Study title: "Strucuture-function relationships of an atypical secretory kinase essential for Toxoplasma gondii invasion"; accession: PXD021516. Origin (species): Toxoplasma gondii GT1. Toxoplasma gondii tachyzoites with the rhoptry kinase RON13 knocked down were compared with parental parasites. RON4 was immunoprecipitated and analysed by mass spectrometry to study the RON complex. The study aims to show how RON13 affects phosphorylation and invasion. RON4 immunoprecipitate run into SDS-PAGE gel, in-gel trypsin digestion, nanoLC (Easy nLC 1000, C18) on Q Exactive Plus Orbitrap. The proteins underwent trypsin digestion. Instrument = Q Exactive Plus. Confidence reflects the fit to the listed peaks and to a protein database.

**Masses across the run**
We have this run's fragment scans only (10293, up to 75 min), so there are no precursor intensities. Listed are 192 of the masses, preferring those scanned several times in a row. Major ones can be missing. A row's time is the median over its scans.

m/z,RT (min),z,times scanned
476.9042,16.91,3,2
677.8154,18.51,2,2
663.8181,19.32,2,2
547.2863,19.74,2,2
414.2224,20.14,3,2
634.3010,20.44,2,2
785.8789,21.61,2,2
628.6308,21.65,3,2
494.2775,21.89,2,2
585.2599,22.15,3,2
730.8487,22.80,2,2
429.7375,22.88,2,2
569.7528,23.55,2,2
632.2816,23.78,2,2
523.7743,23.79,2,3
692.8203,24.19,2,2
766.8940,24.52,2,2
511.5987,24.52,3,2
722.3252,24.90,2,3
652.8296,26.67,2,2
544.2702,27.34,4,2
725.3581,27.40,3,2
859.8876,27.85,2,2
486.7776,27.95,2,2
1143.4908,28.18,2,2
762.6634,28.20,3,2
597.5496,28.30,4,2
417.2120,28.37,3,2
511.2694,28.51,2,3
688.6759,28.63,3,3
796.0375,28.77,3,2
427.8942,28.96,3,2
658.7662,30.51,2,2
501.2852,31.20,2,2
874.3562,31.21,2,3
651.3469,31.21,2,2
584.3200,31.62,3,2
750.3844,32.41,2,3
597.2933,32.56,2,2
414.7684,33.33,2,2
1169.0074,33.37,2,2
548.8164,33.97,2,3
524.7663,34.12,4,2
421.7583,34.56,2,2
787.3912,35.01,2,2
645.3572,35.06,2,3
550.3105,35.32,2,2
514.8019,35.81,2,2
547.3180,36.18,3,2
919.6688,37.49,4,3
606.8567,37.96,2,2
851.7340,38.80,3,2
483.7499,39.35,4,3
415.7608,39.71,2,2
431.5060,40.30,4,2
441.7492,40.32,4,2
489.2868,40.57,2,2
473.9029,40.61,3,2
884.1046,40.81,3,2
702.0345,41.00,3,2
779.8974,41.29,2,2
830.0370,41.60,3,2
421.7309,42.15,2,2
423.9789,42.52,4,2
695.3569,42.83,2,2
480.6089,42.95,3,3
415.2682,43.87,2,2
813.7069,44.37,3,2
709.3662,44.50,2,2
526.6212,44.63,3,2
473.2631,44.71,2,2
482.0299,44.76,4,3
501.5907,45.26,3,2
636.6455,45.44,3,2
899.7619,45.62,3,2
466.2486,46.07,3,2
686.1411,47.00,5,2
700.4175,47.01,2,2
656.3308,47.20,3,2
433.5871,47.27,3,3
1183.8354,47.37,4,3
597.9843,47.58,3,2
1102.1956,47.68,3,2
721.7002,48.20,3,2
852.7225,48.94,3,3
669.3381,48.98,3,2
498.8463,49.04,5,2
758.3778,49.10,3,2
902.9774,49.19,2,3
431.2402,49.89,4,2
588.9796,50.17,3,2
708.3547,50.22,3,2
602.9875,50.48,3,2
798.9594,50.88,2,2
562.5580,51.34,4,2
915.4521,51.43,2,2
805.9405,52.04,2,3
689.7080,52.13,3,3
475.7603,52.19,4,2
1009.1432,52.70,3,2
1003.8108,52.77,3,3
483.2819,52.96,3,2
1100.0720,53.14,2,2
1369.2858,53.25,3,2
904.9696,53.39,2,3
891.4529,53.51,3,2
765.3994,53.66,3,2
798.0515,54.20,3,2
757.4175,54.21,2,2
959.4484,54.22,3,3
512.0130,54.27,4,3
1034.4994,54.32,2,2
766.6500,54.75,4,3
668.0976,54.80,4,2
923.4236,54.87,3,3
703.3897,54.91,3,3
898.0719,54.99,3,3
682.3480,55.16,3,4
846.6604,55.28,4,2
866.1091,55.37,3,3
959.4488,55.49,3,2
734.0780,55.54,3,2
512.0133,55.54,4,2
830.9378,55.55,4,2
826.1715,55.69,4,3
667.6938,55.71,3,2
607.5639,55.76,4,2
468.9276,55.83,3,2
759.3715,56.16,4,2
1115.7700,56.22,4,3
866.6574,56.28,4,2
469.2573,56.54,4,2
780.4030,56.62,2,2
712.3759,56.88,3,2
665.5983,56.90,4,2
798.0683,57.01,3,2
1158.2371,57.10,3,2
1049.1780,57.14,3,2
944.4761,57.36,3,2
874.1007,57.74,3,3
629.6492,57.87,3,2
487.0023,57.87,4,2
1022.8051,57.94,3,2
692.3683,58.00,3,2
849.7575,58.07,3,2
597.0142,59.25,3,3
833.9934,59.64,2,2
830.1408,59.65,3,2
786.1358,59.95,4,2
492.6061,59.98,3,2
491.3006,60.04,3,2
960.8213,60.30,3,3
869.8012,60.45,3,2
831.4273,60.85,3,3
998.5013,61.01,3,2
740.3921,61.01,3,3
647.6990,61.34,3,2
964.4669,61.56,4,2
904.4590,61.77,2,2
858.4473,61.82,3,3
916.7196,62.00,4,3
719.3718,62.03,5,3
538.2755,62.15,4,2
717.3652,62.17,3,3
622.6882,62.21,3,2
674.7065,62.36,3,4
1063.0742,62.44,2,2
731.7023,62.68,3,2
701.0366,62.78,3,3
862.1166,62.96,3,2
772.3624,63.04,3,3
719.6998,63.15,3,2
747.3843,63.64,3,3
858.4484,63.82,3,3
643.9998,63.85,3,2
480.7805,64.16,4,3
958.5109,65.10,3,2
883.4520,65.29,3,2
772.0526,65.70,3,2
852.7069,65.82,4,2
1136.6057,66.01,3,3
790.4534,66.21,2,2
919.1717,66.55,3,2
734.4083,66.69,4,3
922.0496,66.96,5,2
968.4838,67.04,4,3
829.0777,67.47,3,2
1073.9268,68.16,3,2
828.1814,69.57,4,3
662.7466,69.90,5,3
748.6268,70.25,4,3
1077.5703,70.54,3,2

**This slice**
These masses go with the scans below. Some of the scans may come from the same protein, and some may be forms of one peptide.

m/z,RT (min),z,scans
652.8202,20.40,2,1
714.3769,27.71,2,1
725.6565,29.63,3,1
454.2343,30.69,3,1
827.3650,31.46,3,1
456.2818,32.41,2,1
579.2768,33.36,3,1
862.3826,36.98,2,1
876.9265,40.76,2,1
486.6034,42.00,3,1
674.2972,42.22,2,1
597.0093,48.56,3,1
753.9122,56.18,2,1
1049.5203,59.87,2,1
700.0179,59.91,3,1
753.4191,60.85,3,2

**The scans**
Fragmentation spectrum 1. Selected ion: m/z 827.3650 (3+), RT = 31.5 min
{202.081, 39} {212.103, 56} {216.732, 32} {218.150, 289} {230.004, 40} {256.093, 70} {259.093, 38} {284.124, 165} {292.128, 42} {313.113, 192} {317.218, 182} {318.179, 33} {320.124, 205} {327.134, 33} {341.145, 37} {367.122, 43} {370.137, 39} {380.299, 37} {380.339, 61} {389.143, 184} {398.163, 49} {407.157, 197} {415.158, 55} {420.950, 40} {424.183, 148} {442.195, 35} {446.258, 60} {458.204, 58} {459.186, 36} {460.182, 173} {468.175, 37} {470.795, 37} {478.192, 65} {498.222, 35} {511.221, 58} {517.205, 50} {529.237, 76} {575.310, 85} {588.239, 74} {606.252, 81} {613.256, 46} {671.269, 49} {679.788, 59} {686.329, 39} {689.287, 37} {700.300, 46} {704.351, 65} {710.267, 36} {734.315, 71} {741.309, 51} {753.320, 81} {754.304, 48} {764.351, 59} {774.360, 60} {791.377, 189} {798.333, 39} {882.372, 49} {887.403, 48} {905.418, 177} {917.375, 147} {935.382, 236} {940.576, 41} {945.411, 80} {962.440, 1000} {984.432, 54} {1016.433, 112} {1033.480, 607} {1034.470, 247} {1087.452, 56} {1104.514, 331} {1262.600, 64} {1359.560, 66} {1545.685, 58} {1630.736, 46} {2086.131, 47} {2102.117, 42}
Peak assignments: 218.15 y2; 317.22 y3; 446.26 y4; 575.31 y5; 704.35 y6; 791.38 y7; 905.42 y8; 962.44 y9; 1033.48 y10; 1104.51 y11; 1545.69 y16; 320.12 b3; 407.16 b4; 478.19 b5; 606.25 b7; 734.32 b8; 935.38 b10; 686.33 y6-H2O; 774.36 y7-NH3; 887.40 y8-H2O; 945.41 y9-NH3; 764.35 y16-H2O 2+; 389.14 b4-H2O; 460.18 b5-H2O; 517.21 b6-H2O; 588.24 b7-H2O; 917.38 b10-H2O; 292.13 a3; 202.08 int(NS); 259.09 int(EE); 284.12 int(PAD); 341.15 int(PADG); 442.20 int(PADGT)
Match: DGFSAGAQNSPADGTAAGNSEEEVAK (near certain, 99%)
Protein: V-type proton ATPase subunit a (TGGT1_232830, S7WBT9)

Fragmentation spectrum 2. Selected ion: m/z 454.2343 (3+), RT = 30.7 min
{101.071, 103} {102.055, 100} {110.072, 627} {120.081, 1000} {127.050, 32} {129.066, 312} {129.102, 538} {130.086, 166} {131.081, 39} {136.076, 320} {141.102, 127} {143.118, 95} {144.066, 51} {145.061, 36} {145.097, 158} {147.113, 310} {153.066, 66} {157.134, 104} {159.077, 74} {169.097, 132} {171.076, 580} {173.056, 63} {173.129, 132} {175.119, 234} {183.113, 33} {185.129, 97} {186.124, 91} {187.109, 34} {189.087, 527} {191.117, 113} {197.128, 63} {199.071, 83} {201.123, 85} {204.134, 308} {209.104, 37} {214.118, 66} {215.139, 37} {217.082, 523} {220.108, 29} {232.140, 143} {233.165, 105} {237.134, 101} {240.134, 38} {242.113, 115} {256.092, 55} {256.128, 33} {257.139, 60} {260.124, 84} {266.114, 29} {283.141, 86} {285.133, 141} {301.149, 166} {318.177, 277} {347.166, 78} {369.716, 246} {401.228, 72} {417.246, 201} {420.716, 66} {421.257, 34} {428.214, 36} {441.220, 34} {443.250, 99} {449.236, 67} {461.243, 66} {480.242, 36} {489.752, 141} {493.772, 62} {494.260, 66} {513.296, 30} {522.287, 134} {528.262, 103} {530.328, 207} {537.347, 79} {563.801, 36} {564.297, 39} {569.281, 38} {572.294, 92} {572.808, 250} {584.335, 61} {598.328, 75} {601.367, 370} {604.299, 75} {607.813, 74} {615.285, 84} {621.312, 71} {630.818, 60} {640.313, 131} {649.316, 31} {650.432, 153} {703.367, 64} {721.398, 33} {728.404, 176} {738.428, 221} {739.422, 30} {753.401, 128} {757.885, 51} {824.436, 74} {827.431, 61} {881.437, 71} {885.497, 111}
Peak assignments: 147.11 y1; 204.13 y2; 318.18 y3; 417.25 y4; 530.33 y5; 601.37 y6; 738.43 y7; 369.72 y7 2+; 885.50 y8; 443.25 y8 2+; 493.77 y9 2+; 522.29 y10 2+; 572.81 y11 2+; 217.08 b2; 129.10 y1-H2O; 130.09 y1-NH3; 186.12 y2-H2O; 187.11 y2-NH3; 301.15 y3-NH3; 584.34 y6-NH3; 721.40 y7-NH3; 563.80 y11-H2O 2+; 564.30 y11-NH3 2+; 621.31 y12-H2O 2+; 199.07 b2-H2O; 189.09 a2; 131.08 int(TG-CO); 157.13 int(AL-CO); 159.08 int(TG); 185.13 int(AL); 209.10 int(HA); 214.12 int(VN); 242.11 int(TGT-H2O); 257.14 int(FH-CO); 260.12 int(TGT); 285.13 int(FH); 421.26 int(HALV); 110.07 immonium H; 120.08 immonium F
Match: TDTGTFHALVNGK (near certain, 99%)
Protein: Serpin (Serine proteinase inhibitor) superfamily protein (TGGT1_246130, S7V152)
Apparently also in the isolation window: EKEDYINPALAEQHR (4+), giving 175.12 y1; 569.28 y4; 640.31 y5; 753.40 y6; 824.44 y7

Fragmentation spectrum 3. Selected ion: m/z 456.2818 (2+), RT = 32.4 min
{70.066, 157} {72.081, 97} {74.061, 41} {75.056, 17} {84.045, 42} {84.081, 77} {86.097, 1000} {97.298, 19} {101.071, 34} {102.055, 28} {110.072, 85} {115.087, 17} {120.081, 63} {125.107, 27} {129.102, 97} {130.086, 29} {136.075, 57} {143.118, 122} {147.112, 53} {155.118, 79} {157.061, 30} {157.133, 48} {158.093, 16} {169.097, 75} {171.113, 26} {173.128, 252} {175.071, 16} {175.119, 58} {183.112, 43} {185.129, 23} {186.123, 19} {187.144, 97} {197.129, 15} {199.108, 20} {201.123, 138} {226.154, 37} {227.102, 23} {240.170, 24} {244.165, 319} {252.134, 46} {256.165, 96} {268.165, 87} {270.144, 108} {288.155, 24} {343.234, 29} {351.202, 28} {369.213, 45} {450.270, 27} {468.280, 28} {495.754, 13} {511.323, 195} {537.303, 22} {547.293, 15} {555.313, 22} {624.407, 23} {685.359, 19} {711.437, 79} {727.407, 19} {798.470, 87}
Peak assignments: 147.11 y1; 244.17 y2; 343.23 y3; 511.32 y5; 256.17 y5 2+; 624.41 y6; 711.44 y7; 798.47 y8; 201.12 b2; 288.16 b3; 129.10 y1-H2O; 130.09 y1-NH3; 226.15 y2-H2O; 183.11 b2-H2O; 270.14 b3-H2O; 173.13 a2; 143.12 int(AV-CO); 157.06 int(SS-H2O); 169.10 int(PA); 171.11 int(AV); 175.07 int(SS); 197.13 int(VP); 268.17 int(PAV); 369.21 int(SLPA); 70.07 immonium P; 72.08 immonium V; 84.08 immonium K-NH3; 86.10 immonium L/I
Match: LSSLPAVPK (near certain, 99%)
Protein: Serpin (Serine proteinase inhibitor) superfamily protein (TGGT1_246130, S7V152)

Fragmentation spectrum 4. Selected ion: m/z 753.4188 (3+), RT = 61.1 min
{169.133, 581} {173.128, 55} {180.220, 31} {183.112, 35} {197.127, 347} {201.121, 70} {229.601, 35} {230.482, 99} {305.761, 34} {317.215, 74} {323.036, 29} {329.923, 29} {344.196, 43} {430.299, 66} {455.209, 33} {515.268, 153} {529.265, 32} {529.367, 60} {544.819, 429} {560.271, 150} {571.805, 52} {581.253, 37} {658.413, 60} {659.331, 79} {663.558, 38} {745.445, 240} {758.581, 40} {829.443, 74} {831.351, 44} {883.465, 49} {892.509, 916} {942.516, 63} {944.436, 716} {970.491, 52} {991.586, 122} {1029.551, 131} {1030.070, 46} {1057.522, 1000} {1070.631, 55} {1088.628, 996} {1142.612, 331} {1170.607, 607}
Peak assignments: 317.22 y3; 430.30 y4; 529.37 y5; 658.41 y6; 745.45 y7; 892.51 y8; 991.59 y9; 1088.63 y10; 544.82 y10 2+; 1029.55 y19 2+; 201.12 b2; 944.44 b9; 1057.52 b10; 529.27 b10 2+; 1170.61 b11; 1070.63 y10-H2O; 183.11 b2-H2O; 173.13 a2; 1142.61 a11; 169.13 int(PV-CO); 197.13 int(PV); 344.20 int(PVF); 560.27 int(PVFSE)
Match: LSSAANREDLIPVFSEVLGIK (near certain, 99%)
Protein: Serpin (Serine proteinase inhibitor) superfamily protein (TGGT1_246130, S7V152)

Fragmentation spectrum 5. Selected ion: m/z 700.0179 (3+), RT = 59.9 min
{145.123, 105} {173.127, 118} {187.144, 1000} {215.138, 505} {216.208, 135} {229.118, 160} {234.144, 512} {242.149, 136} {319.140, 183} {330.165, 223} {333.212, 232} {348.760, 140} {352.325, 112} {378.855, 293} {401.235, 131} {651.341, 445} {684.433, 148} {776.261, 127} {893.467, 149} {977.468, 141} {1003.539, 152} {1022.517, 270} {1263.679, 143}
Peak assignments: 234.14 y2; 333.21 y3; 651.34 y6; 893.47 y8; 1022.52 y9; 1263.68 y12; 215.14 b2; 330.17 b3; 977.47 b10; 187.14 a2; 229.12 int(LD); 242.15 int(AAV); 319.14 int(NGF)
Match: TLDFADTAAAVEEINGFVSK (very likely, 90%)
Protein: Serpin (Serine proteinase inhibitor) superfamily protein (TGGT1_246130, S7V152)

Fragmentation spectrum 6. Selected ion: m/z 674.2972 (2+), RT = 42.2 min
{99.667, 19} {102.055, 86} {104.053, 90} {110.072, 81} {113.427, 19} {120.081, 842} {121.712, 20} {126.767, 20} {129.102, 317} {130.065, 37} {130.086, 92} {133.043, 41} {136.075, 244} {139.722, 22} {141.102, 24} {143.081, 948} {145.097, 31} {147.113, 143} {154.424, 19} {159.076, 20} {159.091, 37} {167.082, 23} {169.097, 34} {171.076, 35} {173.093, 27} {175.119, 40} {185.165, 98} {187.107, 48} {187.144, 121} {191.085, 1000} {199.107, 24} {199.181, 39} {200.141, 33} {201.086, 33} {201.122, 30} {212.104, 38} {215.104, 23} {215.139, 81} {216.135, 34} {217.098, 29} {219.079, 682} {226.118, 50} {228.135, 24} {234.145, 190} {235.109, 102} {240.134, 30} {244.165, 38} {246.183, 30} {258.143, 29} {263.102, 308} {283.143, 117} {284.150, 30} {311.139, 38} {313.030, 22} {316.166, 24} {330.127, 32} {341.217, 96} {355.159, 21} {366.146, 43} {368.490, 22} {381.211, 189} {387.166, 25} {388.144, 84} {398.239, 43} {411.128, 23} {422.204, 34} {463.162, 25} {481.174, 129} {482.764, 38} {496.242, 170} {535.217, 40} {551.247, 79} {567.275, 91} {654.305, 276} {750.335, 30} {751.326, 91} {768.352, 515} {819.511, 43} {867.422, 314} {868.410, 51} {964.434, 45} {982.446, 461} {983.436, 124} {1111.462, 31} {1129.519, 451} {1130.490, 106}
Peak assignments: 147.11 y1; 234.15 y2; 381.21 y3; 496.24 y4; 567.28 y5; 654.31 y6; 768.35 y7; 867.42 y8; 982.45 y9; 1129.52 y10; 219.08 b2; 366.15 b3; 481.17 b4; 129.10 y1-H2O; 130.09 y1-NH3; 216.14 y2-H2O; 750.34 y7-H2O; 751.33 y7-NH3; 964.43 y9-H2O; 463.16 b4-H2O; 191.09 a2; 159.08 int(SA); 187.11 int(DV-CO); 215.10 int(DV); 217.10 int(FS-H2O); 235.11 int(FS); 263.10 int(FD); 388.14 int(NSAD); 104.05 immonium M; 120.08 immonium F
Match: SMFDVNSADFSK (near certain, 99%)
Protein: Serpin (Serine proteinase inhibitor) superfamily protein (TGGT1_246130, S7V152)

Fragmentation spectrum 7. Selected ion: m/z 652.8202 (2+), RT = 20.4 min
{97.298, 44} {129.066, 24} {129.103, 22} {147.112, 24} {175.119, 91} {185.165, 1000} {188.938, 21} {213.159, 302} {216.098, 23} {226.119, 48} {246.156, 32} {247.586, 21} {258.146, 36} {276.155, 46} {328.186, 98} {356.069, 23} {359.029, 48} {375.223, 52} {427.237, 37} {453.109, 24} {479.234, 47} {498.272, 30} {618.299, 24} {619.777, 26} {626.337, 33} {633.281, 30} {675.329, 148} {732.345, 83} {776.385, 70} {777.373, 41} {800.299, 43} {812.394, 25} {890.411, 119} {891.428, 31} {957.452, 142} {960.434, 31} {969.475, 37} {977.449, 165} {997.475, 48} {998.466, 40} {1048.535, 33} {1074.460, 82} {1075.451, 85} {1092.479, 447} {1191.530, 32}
Peak assignments: 147.11 y1; 276.16 y2; 375.22 y3; 675.33 y6; 977.45 y9; 1092.48 y10; 213.16 b2; 328.19 b3; 129.10 y1-H2O; 258.15 y2-H2O; 1074.46 y10-H2O; 1075.45 y10-NH3; 185.17 a2; 216.10 int(NT)
Match: LVDSNTGNEVEK (near certain, 99%)
Protein: V-type proton ATPase subunit a (TGGT1_232830, S7WBT9)

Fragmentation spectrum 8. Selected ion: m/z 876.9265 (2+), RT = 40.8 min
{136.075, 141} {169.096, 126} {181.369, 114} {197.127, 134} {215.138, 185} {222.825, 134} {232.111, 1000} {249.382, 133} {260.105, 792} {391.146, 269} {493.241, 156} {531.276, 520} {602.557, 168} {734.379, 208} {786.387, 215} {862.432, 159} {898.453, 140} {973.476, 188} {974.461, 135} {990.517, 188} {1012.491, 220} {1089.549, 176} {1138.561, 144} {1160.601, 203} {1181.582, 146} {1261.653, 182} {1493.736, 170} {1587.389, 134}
Peak assignments: 493.24 y5; 734.38 y7; 862.43 y8; 1160.60 y11; 1261.65 y12; 1493.74 y14; 260.11 b2; 391.15 b3; 973.48 y9-NH3; 232.11 a2
Match: C(cam)VMTTAVQQLQGSAMK (near certain, 99%)
Protein: V-type proton ATPase subunit a (TGGT1_232830, S7WBT9)

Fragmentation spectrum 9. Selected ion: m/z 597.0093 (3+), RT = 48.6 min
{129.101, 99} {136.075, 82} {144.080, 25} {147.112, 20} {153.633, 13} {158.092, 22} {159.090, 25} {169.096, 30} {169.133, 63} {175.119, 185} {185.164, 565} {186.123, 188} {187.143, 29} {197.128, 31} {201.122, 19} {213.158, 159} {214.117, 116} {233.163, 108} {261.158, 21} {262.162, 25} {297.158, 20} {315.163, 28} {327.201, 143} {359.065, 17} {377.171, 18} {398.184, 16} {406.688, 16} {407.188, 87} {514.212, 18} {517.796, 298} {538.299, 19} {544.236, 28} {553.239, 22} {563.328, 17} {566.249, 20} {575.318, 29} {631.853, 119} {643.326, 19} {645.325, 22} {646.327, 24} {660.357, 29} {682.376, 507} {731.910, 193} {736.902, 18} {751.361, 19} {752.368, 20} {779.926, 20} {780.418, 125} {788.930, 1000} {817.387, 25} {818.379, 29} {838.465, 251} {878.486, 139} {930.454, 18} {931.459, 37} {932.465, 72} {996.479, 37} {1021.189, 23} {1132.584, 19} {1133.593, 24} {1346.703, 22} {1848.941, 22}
Peak assignments: 175.12 y1; 563.33 y4; 878.49 y7; 517.80 y8 2+; 631.85 y10 2+; 682.38 y11 2+; 731.91 y12 2+; 788.93 y13 2+; 838.47 y14 2+; 213.16 b2; 327.20 b3; 158.09 y1-NH3; 1132.58 y9-NH3; 779.93 y13-H2O 2+; 780.42 y13-NH3 2+; 185.16 a2; 186.12 int(VN-CO); 201.12 int(VT); 214.12 int(VN); 297.16 int(NVT-H2O); 315.16 int(NVT); 1133.59 y9-NH3 M+1
Match: IVNVTIDRPFAFQIR (near certain, 99%)
Protein: Serpin (Serine proteinase inhibitor) superfamily protein (TGGT1_246130, S7V152)

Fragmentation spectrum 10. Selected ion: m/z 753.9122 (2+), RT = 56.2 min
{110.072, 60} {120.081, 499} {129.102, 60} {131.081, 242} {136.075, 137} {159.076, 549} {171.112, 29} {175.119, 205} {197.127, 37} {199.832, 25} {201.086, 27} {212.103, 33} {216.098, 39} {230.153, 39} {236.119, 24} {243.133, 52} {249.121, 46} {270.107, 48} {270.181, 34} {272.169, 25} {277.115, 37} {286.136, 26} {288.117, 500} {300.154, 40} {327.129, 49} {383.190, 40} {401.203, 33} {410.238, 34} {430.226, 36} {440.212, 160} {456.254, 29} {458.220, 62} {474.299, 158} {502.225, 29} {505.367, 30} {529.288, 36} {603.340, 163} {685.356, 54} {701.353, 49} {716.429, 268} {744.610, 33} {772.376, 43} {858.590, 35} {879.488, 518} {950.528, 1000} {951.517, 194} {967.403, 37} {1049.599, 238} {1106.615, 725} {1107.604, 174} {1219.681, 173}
Peak assignments: 175.12 y1; 474.30 y4; 603.34 y5; 716.43 y6; 879.49 y7; 950.53 y8; 1049.60 y9; 1106.62 y10; 1219.68 y11; 159.08 b2; 288.12 b3; 401.20 b4; 458.22 b5; 270.11 b3-H2O; 383.19 b4-H2O; 440.21 b5-H2O; 131.08 a2; 430.23 a5; 171.11 int(LG); 201.09 int(AE); 243.13 int(EL); 270.18 int(LGV); 300.15 int(ELG); 136.08 immonium Y
Match: SAELGVAYIESLVR (near certain, 99%)
Protein: Serpin (Serine proteinase inhibitor) superfamily protein (TGGT1_246130, S7V152)

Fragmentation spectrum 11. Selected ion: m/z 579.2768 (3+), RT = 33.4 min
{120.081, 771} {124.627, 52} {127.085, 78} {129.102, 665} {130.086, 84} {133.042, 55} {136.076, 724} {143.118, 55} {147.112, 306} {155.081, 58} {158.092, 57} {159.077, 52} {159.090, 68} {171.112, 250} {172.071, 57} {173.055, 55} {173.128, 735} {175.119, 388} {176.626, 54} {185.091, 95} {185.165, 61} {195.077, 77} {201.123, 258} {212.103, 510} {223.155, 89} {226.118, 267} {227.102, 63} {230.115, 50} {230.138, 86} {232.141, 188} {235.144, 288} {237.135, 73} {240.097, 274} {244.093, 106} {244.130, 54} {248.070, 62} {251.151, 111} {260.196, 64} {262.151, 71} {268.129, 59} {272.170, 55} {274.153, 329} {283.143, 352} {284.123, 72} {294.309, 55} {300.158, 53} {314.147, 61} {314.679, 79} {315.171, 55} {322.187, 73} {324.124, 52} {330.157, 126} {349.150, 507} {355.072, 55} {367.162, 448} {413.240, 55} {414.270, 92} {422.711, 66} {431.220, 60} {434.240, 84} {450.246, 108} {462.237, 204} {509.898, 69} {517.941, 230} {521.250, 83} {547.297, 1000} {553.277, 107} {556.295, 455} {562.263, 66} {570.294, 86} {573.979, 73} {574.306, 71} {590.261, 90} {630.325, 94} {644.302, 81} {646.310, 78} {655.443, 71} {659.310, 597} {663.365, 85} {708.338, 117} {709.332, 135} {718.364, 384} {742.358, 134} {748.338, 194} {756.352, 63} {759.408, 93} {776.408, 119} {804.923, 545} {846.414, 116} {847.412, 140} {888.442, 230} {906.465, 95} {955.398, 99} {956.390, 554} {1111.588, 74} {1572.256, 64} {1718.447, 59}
Peak assignments: 175.12 y1; 322.19 y2; 450.25 y3; 547.30 y4; 274.15 y4 2+; 718.36 y6; 847.41 y7; 742.36 b6; 158.09 y1-NH3; 235.14 a2; 120.08 immonium F; 136.08 immonium Y
Match: VYVHQDFEGNPQFR (near certain, 99%)
Protein: Serpin (Serine proteinase inhibitor) superfamily protein (TGGT1_246130, S7V152)

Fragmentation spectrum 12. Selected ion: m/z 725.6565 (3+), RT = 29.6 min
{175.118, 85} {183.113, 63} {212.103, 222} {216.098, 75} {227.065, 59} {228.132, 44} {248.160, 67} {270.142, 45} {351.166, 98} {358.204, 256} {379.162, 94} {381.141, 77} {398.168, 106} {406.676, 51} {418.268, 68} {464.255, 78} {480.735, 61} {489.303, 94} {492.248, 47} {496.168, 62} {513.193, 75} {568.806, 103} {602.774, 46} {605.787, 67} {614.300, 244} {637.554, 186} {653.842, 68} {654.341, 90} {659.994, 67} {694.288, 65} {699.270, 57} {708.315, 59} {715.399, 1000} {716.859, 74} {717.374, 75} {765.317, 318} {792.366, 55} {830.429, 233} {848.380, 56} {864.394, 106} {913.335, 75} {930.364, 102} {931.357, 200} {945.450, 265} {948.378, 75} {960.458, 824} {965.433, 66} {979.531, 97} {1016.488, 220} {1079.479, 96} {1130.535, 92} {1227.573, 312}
Peak assignments: 248.16 y2; 418.27 y4; 489.30 y5; 715.40 y7; 358.20 y7 2+; 830.43 y8; 945.45 y9; 1016.49 y10; 1130.54 y11; 1227.57 y12; 614.30 y12 2+; 948.38 b8; 605.79 y12-NH3 2+; 227.07 b2-NH3; 699.27 b6-NH3; 930.36 b8-H2O; 931.36 b8-NH3; 216.10 a2; 212.10 int(PN); 398.17 int(PNAD); 513.19 int(PNADD)
Match: QDDNKDMTPNADDPEAGLTK (very likely, 90%)
Protein: V-type proton ATPase subunit a (TGGT1_232830, S7WBT9)

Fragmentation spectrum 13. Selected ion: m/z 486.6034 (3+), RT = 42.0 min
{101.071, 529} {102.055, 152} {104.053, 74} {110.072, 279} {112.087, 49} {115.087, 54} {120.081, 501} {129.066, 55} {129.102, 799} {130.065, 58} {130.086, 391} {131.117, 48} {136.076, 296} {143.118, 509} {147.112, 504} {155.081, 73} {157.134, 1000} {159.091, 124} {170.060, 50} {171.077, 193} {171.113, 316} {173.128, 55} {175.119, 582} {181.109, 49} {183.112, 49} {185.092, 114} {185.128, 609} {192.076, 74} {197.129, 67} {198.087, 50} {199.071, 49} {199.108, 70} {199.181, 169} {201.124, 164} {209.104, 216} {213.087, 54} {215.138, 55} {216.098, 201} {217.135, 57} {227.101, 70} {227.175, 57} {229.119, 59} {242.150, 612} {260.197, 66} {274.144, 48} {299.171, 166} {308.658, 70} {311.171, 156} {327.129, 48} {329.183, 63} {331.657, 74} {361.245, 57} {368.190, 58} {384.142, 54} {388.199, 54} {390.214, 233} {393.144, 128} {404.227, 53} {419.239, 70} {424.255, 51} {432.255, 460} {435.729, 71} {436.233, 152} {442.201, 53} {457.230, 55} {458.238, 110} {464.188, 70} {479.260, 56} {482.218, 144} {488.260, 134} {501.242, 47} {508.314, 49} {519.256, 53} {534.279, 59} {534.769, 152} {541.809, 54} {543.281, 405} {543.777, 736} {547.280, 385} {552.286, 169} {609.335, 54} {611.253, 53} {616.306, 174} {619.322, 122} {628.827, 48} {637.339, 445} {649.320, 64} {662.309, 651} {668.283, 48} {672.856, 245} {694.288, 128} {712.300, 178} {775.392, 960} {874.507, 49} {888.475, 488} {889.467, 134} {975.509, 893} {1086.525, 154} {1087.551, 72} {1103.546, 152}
Peak assignments: 175.12 y1; 432.26 y3; 547.28 y4; 274.14 y4 2+; 662.31 y5; 331.66 y5 2+; 775.39 y6; 388.20 y6 2+; 888.48 y7; 975.51 y8; 488.26 y8 2+; 552.29 y9 2+; 637.34 y11 2+; 672.86 y12 2+; 185.13 b2; 242.15 b3; 436.23 y7-NH3 2+; 543.28 y9-H2O 2+; 543.78 y9-NH3 2+; 628.83 y11-NH3 2+; 157.13 a2; 129.07 int(AG); 143.12 int(GL-CO); 171.11 int(GL); 173.13 int(SL-CO); 183.11 int(SL-H2O); 198.09 int(QS-H2O); 199.18 int(LL-CO); 201.12 int(SL); 216.10 int(QS); 227.18 int(LL); 229.12 int(LD); 299.17 int(GLQ); 311.17 int(LQS-H2O); 329.18 int(LQS); 457.23 int(LLDD); 101.07 immonium Q; 102.06 immonium E; 112.09 immonium R-NH3
Match: LAGLQSLLDDKER (near certain, 99%)
Protein: V-type proton ATPase subunit a (TGGT1_232830, S7WBT9)

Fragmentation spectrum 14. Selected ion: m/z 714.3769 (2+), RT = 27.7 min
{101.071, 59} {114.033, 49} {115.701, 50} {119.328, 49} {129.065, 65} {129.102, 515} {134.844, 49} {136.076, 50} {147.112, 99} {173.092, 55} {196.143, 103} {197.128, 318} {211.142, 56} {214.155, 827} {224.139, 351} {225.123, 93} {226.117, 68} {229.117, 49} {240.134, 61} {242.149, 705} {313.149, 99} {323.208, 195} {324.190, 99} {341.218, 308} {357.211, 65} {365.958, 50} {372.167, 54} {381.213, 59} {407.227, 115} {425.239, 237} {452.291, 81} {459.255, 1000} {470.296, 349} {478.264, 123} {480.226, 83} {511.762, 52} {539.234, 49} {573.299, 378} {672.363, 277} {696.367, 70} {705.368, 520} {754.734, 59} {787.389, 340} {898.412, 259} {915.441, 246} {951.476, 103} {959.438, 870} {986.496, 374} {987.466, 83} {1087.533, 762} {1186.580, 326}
Peak assignments: 147.11 y1; 459.26 y4; 573.30 y5; 672.36 y6; 787.39 y7; 915.44 y8; 986.50 y9; 1087.53 y10; 242.15 b2; 341.22 b3; 129.10 y1-H2O; 898.41 y8-NH3; 224.14 b2-H2O; 225.12 b2-NH3; 323.21 b3-H2O; 324.19 b3-NH3; 425.24 b4-NH3; 951.48 b9-H2O; 101.07 a1; 214.16 a2; 705.37 parent-H2O 2+; 173.09 int(TA); 313.15 int(PNT)
Match: QLVTAQDVNPNTK (near certain, 99%)
Protein: Serpin (Serine proteinase inhibitor) superfamily protein (TGGT1_246130, S7V152)

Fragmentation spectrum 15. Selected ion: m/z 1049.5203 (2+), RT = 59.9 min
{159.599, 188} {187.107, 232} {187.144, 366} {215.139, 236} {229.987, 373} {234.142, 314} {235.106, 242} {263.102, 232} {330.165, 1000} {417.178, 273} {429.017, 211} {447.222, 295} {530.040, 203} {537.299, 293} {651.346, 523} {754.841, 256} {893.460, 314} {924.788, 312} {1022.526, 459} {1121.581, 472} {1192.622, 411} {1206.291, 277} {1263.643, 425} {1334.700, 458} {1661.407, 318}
Same neutral mass as scan 5, in a different charge state and at about the same time. Shared peaks include that scan's b2, b3, y2, y6, y8 and y9.
Peak assignments: 234.14 y2; 537.30 y5; 651.35 y6; 893.46 y8; 1022.53 y9; 1121.58 y10; 1192.62 y11; 1263.64 y12; 1334.70 y13; 215.14 b2; 330.17 b3; 187.14 a2; 187.11 int(VS); 235.11 int(DF-CO); 263.10 int(DF); 447.22 int(LDFA)
Match: TLDFADTAAAVEEINGFVSK (near certain, 99%)
Protein: Serpin (Serine proteinase inhibitor) superfamily protein (TGGT1_246130, S7V152)

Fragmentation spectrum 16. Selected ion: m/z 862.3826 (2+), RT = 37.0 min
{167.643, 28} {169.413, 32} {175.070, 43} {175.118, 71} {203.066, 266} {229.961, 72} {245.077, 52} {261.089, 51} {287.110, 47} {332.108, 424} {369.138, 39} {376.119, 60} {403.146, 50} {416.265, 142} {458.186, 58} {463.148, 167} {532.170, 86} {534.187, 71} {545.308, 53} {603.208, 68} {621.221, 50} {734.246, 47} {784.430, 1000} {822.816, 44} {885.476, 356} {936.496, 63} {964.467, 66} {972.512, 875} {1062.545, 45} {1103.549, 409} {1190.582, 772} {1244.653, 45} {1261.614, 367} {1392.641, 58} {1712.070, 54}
Peak assignments: 175.12 y1; 416.27 y3; 545.31 y4; 784.43 y7; 885.48 y8; 972.51 y9; 1103.55 y10; 1190.58 y11; 1261.61 y12; 1392.64 y13; 203.07 b2; 332.11 b3; 463.15 b4; 534.19 b5; 621.22 b6; 603.21 b6-H2O; 734.25 b7-H2O; 175.07 a2; 245.08 int(DE); 261.09 int(EM); 376.12 int(DEM)
Match: SDEMASMSTPAAELQR (near certain, 99%)
Protein: Serpin (Serine proteinase inhibitor) superfamily protein (TGGT1_246130, S7V152)

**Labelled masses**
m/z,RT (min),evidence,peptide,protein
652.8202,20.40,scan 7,LVDSNTGNEVEK,V-type proton ATPase subunit a (S7WBT9)
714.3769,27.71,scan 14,QLVTAQDVNPNTK,Serpin (Serine proteinase inhibitor) superfamily protein (S7V152)
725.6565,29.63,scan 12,QDDNKDMTPNADDPEAGLTK,V-type proton ATPase subunit a (S7WBT9)
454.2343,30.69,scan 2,TDTGTFHALVNGK,Serpin (Serine proteinase inhibitor) superfamily protein (S7V152)
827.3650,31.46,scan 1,DGFSAGAQNSPADGTAAGNSEEEVAK,V-type proton ATPase subunit a (S7WBT9)
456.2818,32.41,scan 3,LSSLPAVPK,Serpin (Serine proteinase inhibitor) superfamily protein (S7V152)
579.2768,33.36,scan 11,VYVHQDFEGNPQFR,Serpin (Serine proteinase inhibitor) superfamily protein (S7V152)
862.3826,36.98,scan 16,SDEMASMSTPAAELQR,Serpin (Serine proteinase inhibitor) superfamily protein (S7V152)
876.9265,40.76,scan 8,C(cam)VMTTAVQQLQGSAMK,V-type proton ATPase subunit a (S7WBT9)
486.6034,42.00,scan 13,LAGLQSLLDDKER,V-type proton ATPase subunit a (S7WBT9)
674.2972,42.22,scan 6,SMFDVNSADFSK,Serpin (Serine proteinase inhibitor) superfamily protein (S7V152)
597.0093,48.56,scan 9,IVNVTIDRPFAFQIR,Serpin (Serine proteinase inhibitor) superfamily protein (S7V152)
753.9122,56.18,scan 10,SAELGVAYIESLVR,Serpin (Serine proteinase inhibitor) superfamily protein (S7V152)
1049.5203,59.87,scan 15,TLDFADTAAAVEEINGFVSK,Serpin (Serine proteinase inhibitor) superfamily protein (S7V152)
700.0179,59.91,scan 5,TLDFADTAAAVEEINGFVSK,Serpin (Serine proteinase inhibitor) superfamily protein (S7V152)
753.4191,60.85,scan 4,LSSAANREDLIPVFSEVLGIK,Serpin (Serine proteinase inhibitor) superfamily protein (S7V152)

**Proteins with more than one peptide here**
- Scans 1, 7, 8, 12 and 13: 5 peptides of V-type proton ATPase subunit a (TGGT1_232830, S7WBT9). These scans cover residues 136-177, 182-201, 249-260 and 304-316 of its 909 residues.
- Scans 2, 3, 4, 5, 6, 9, 10, 11, 14, 15 and 16: 10 peptides of Serpin (Serine proteinase inhibitor) superfamily protein (TGGT1_246130, S7V152). These scans cover residues 20-35, 82-90, 110-123, 141-160, 168-180, 202-214, 274-287, 312-344 and 390-404 of its 432 residues.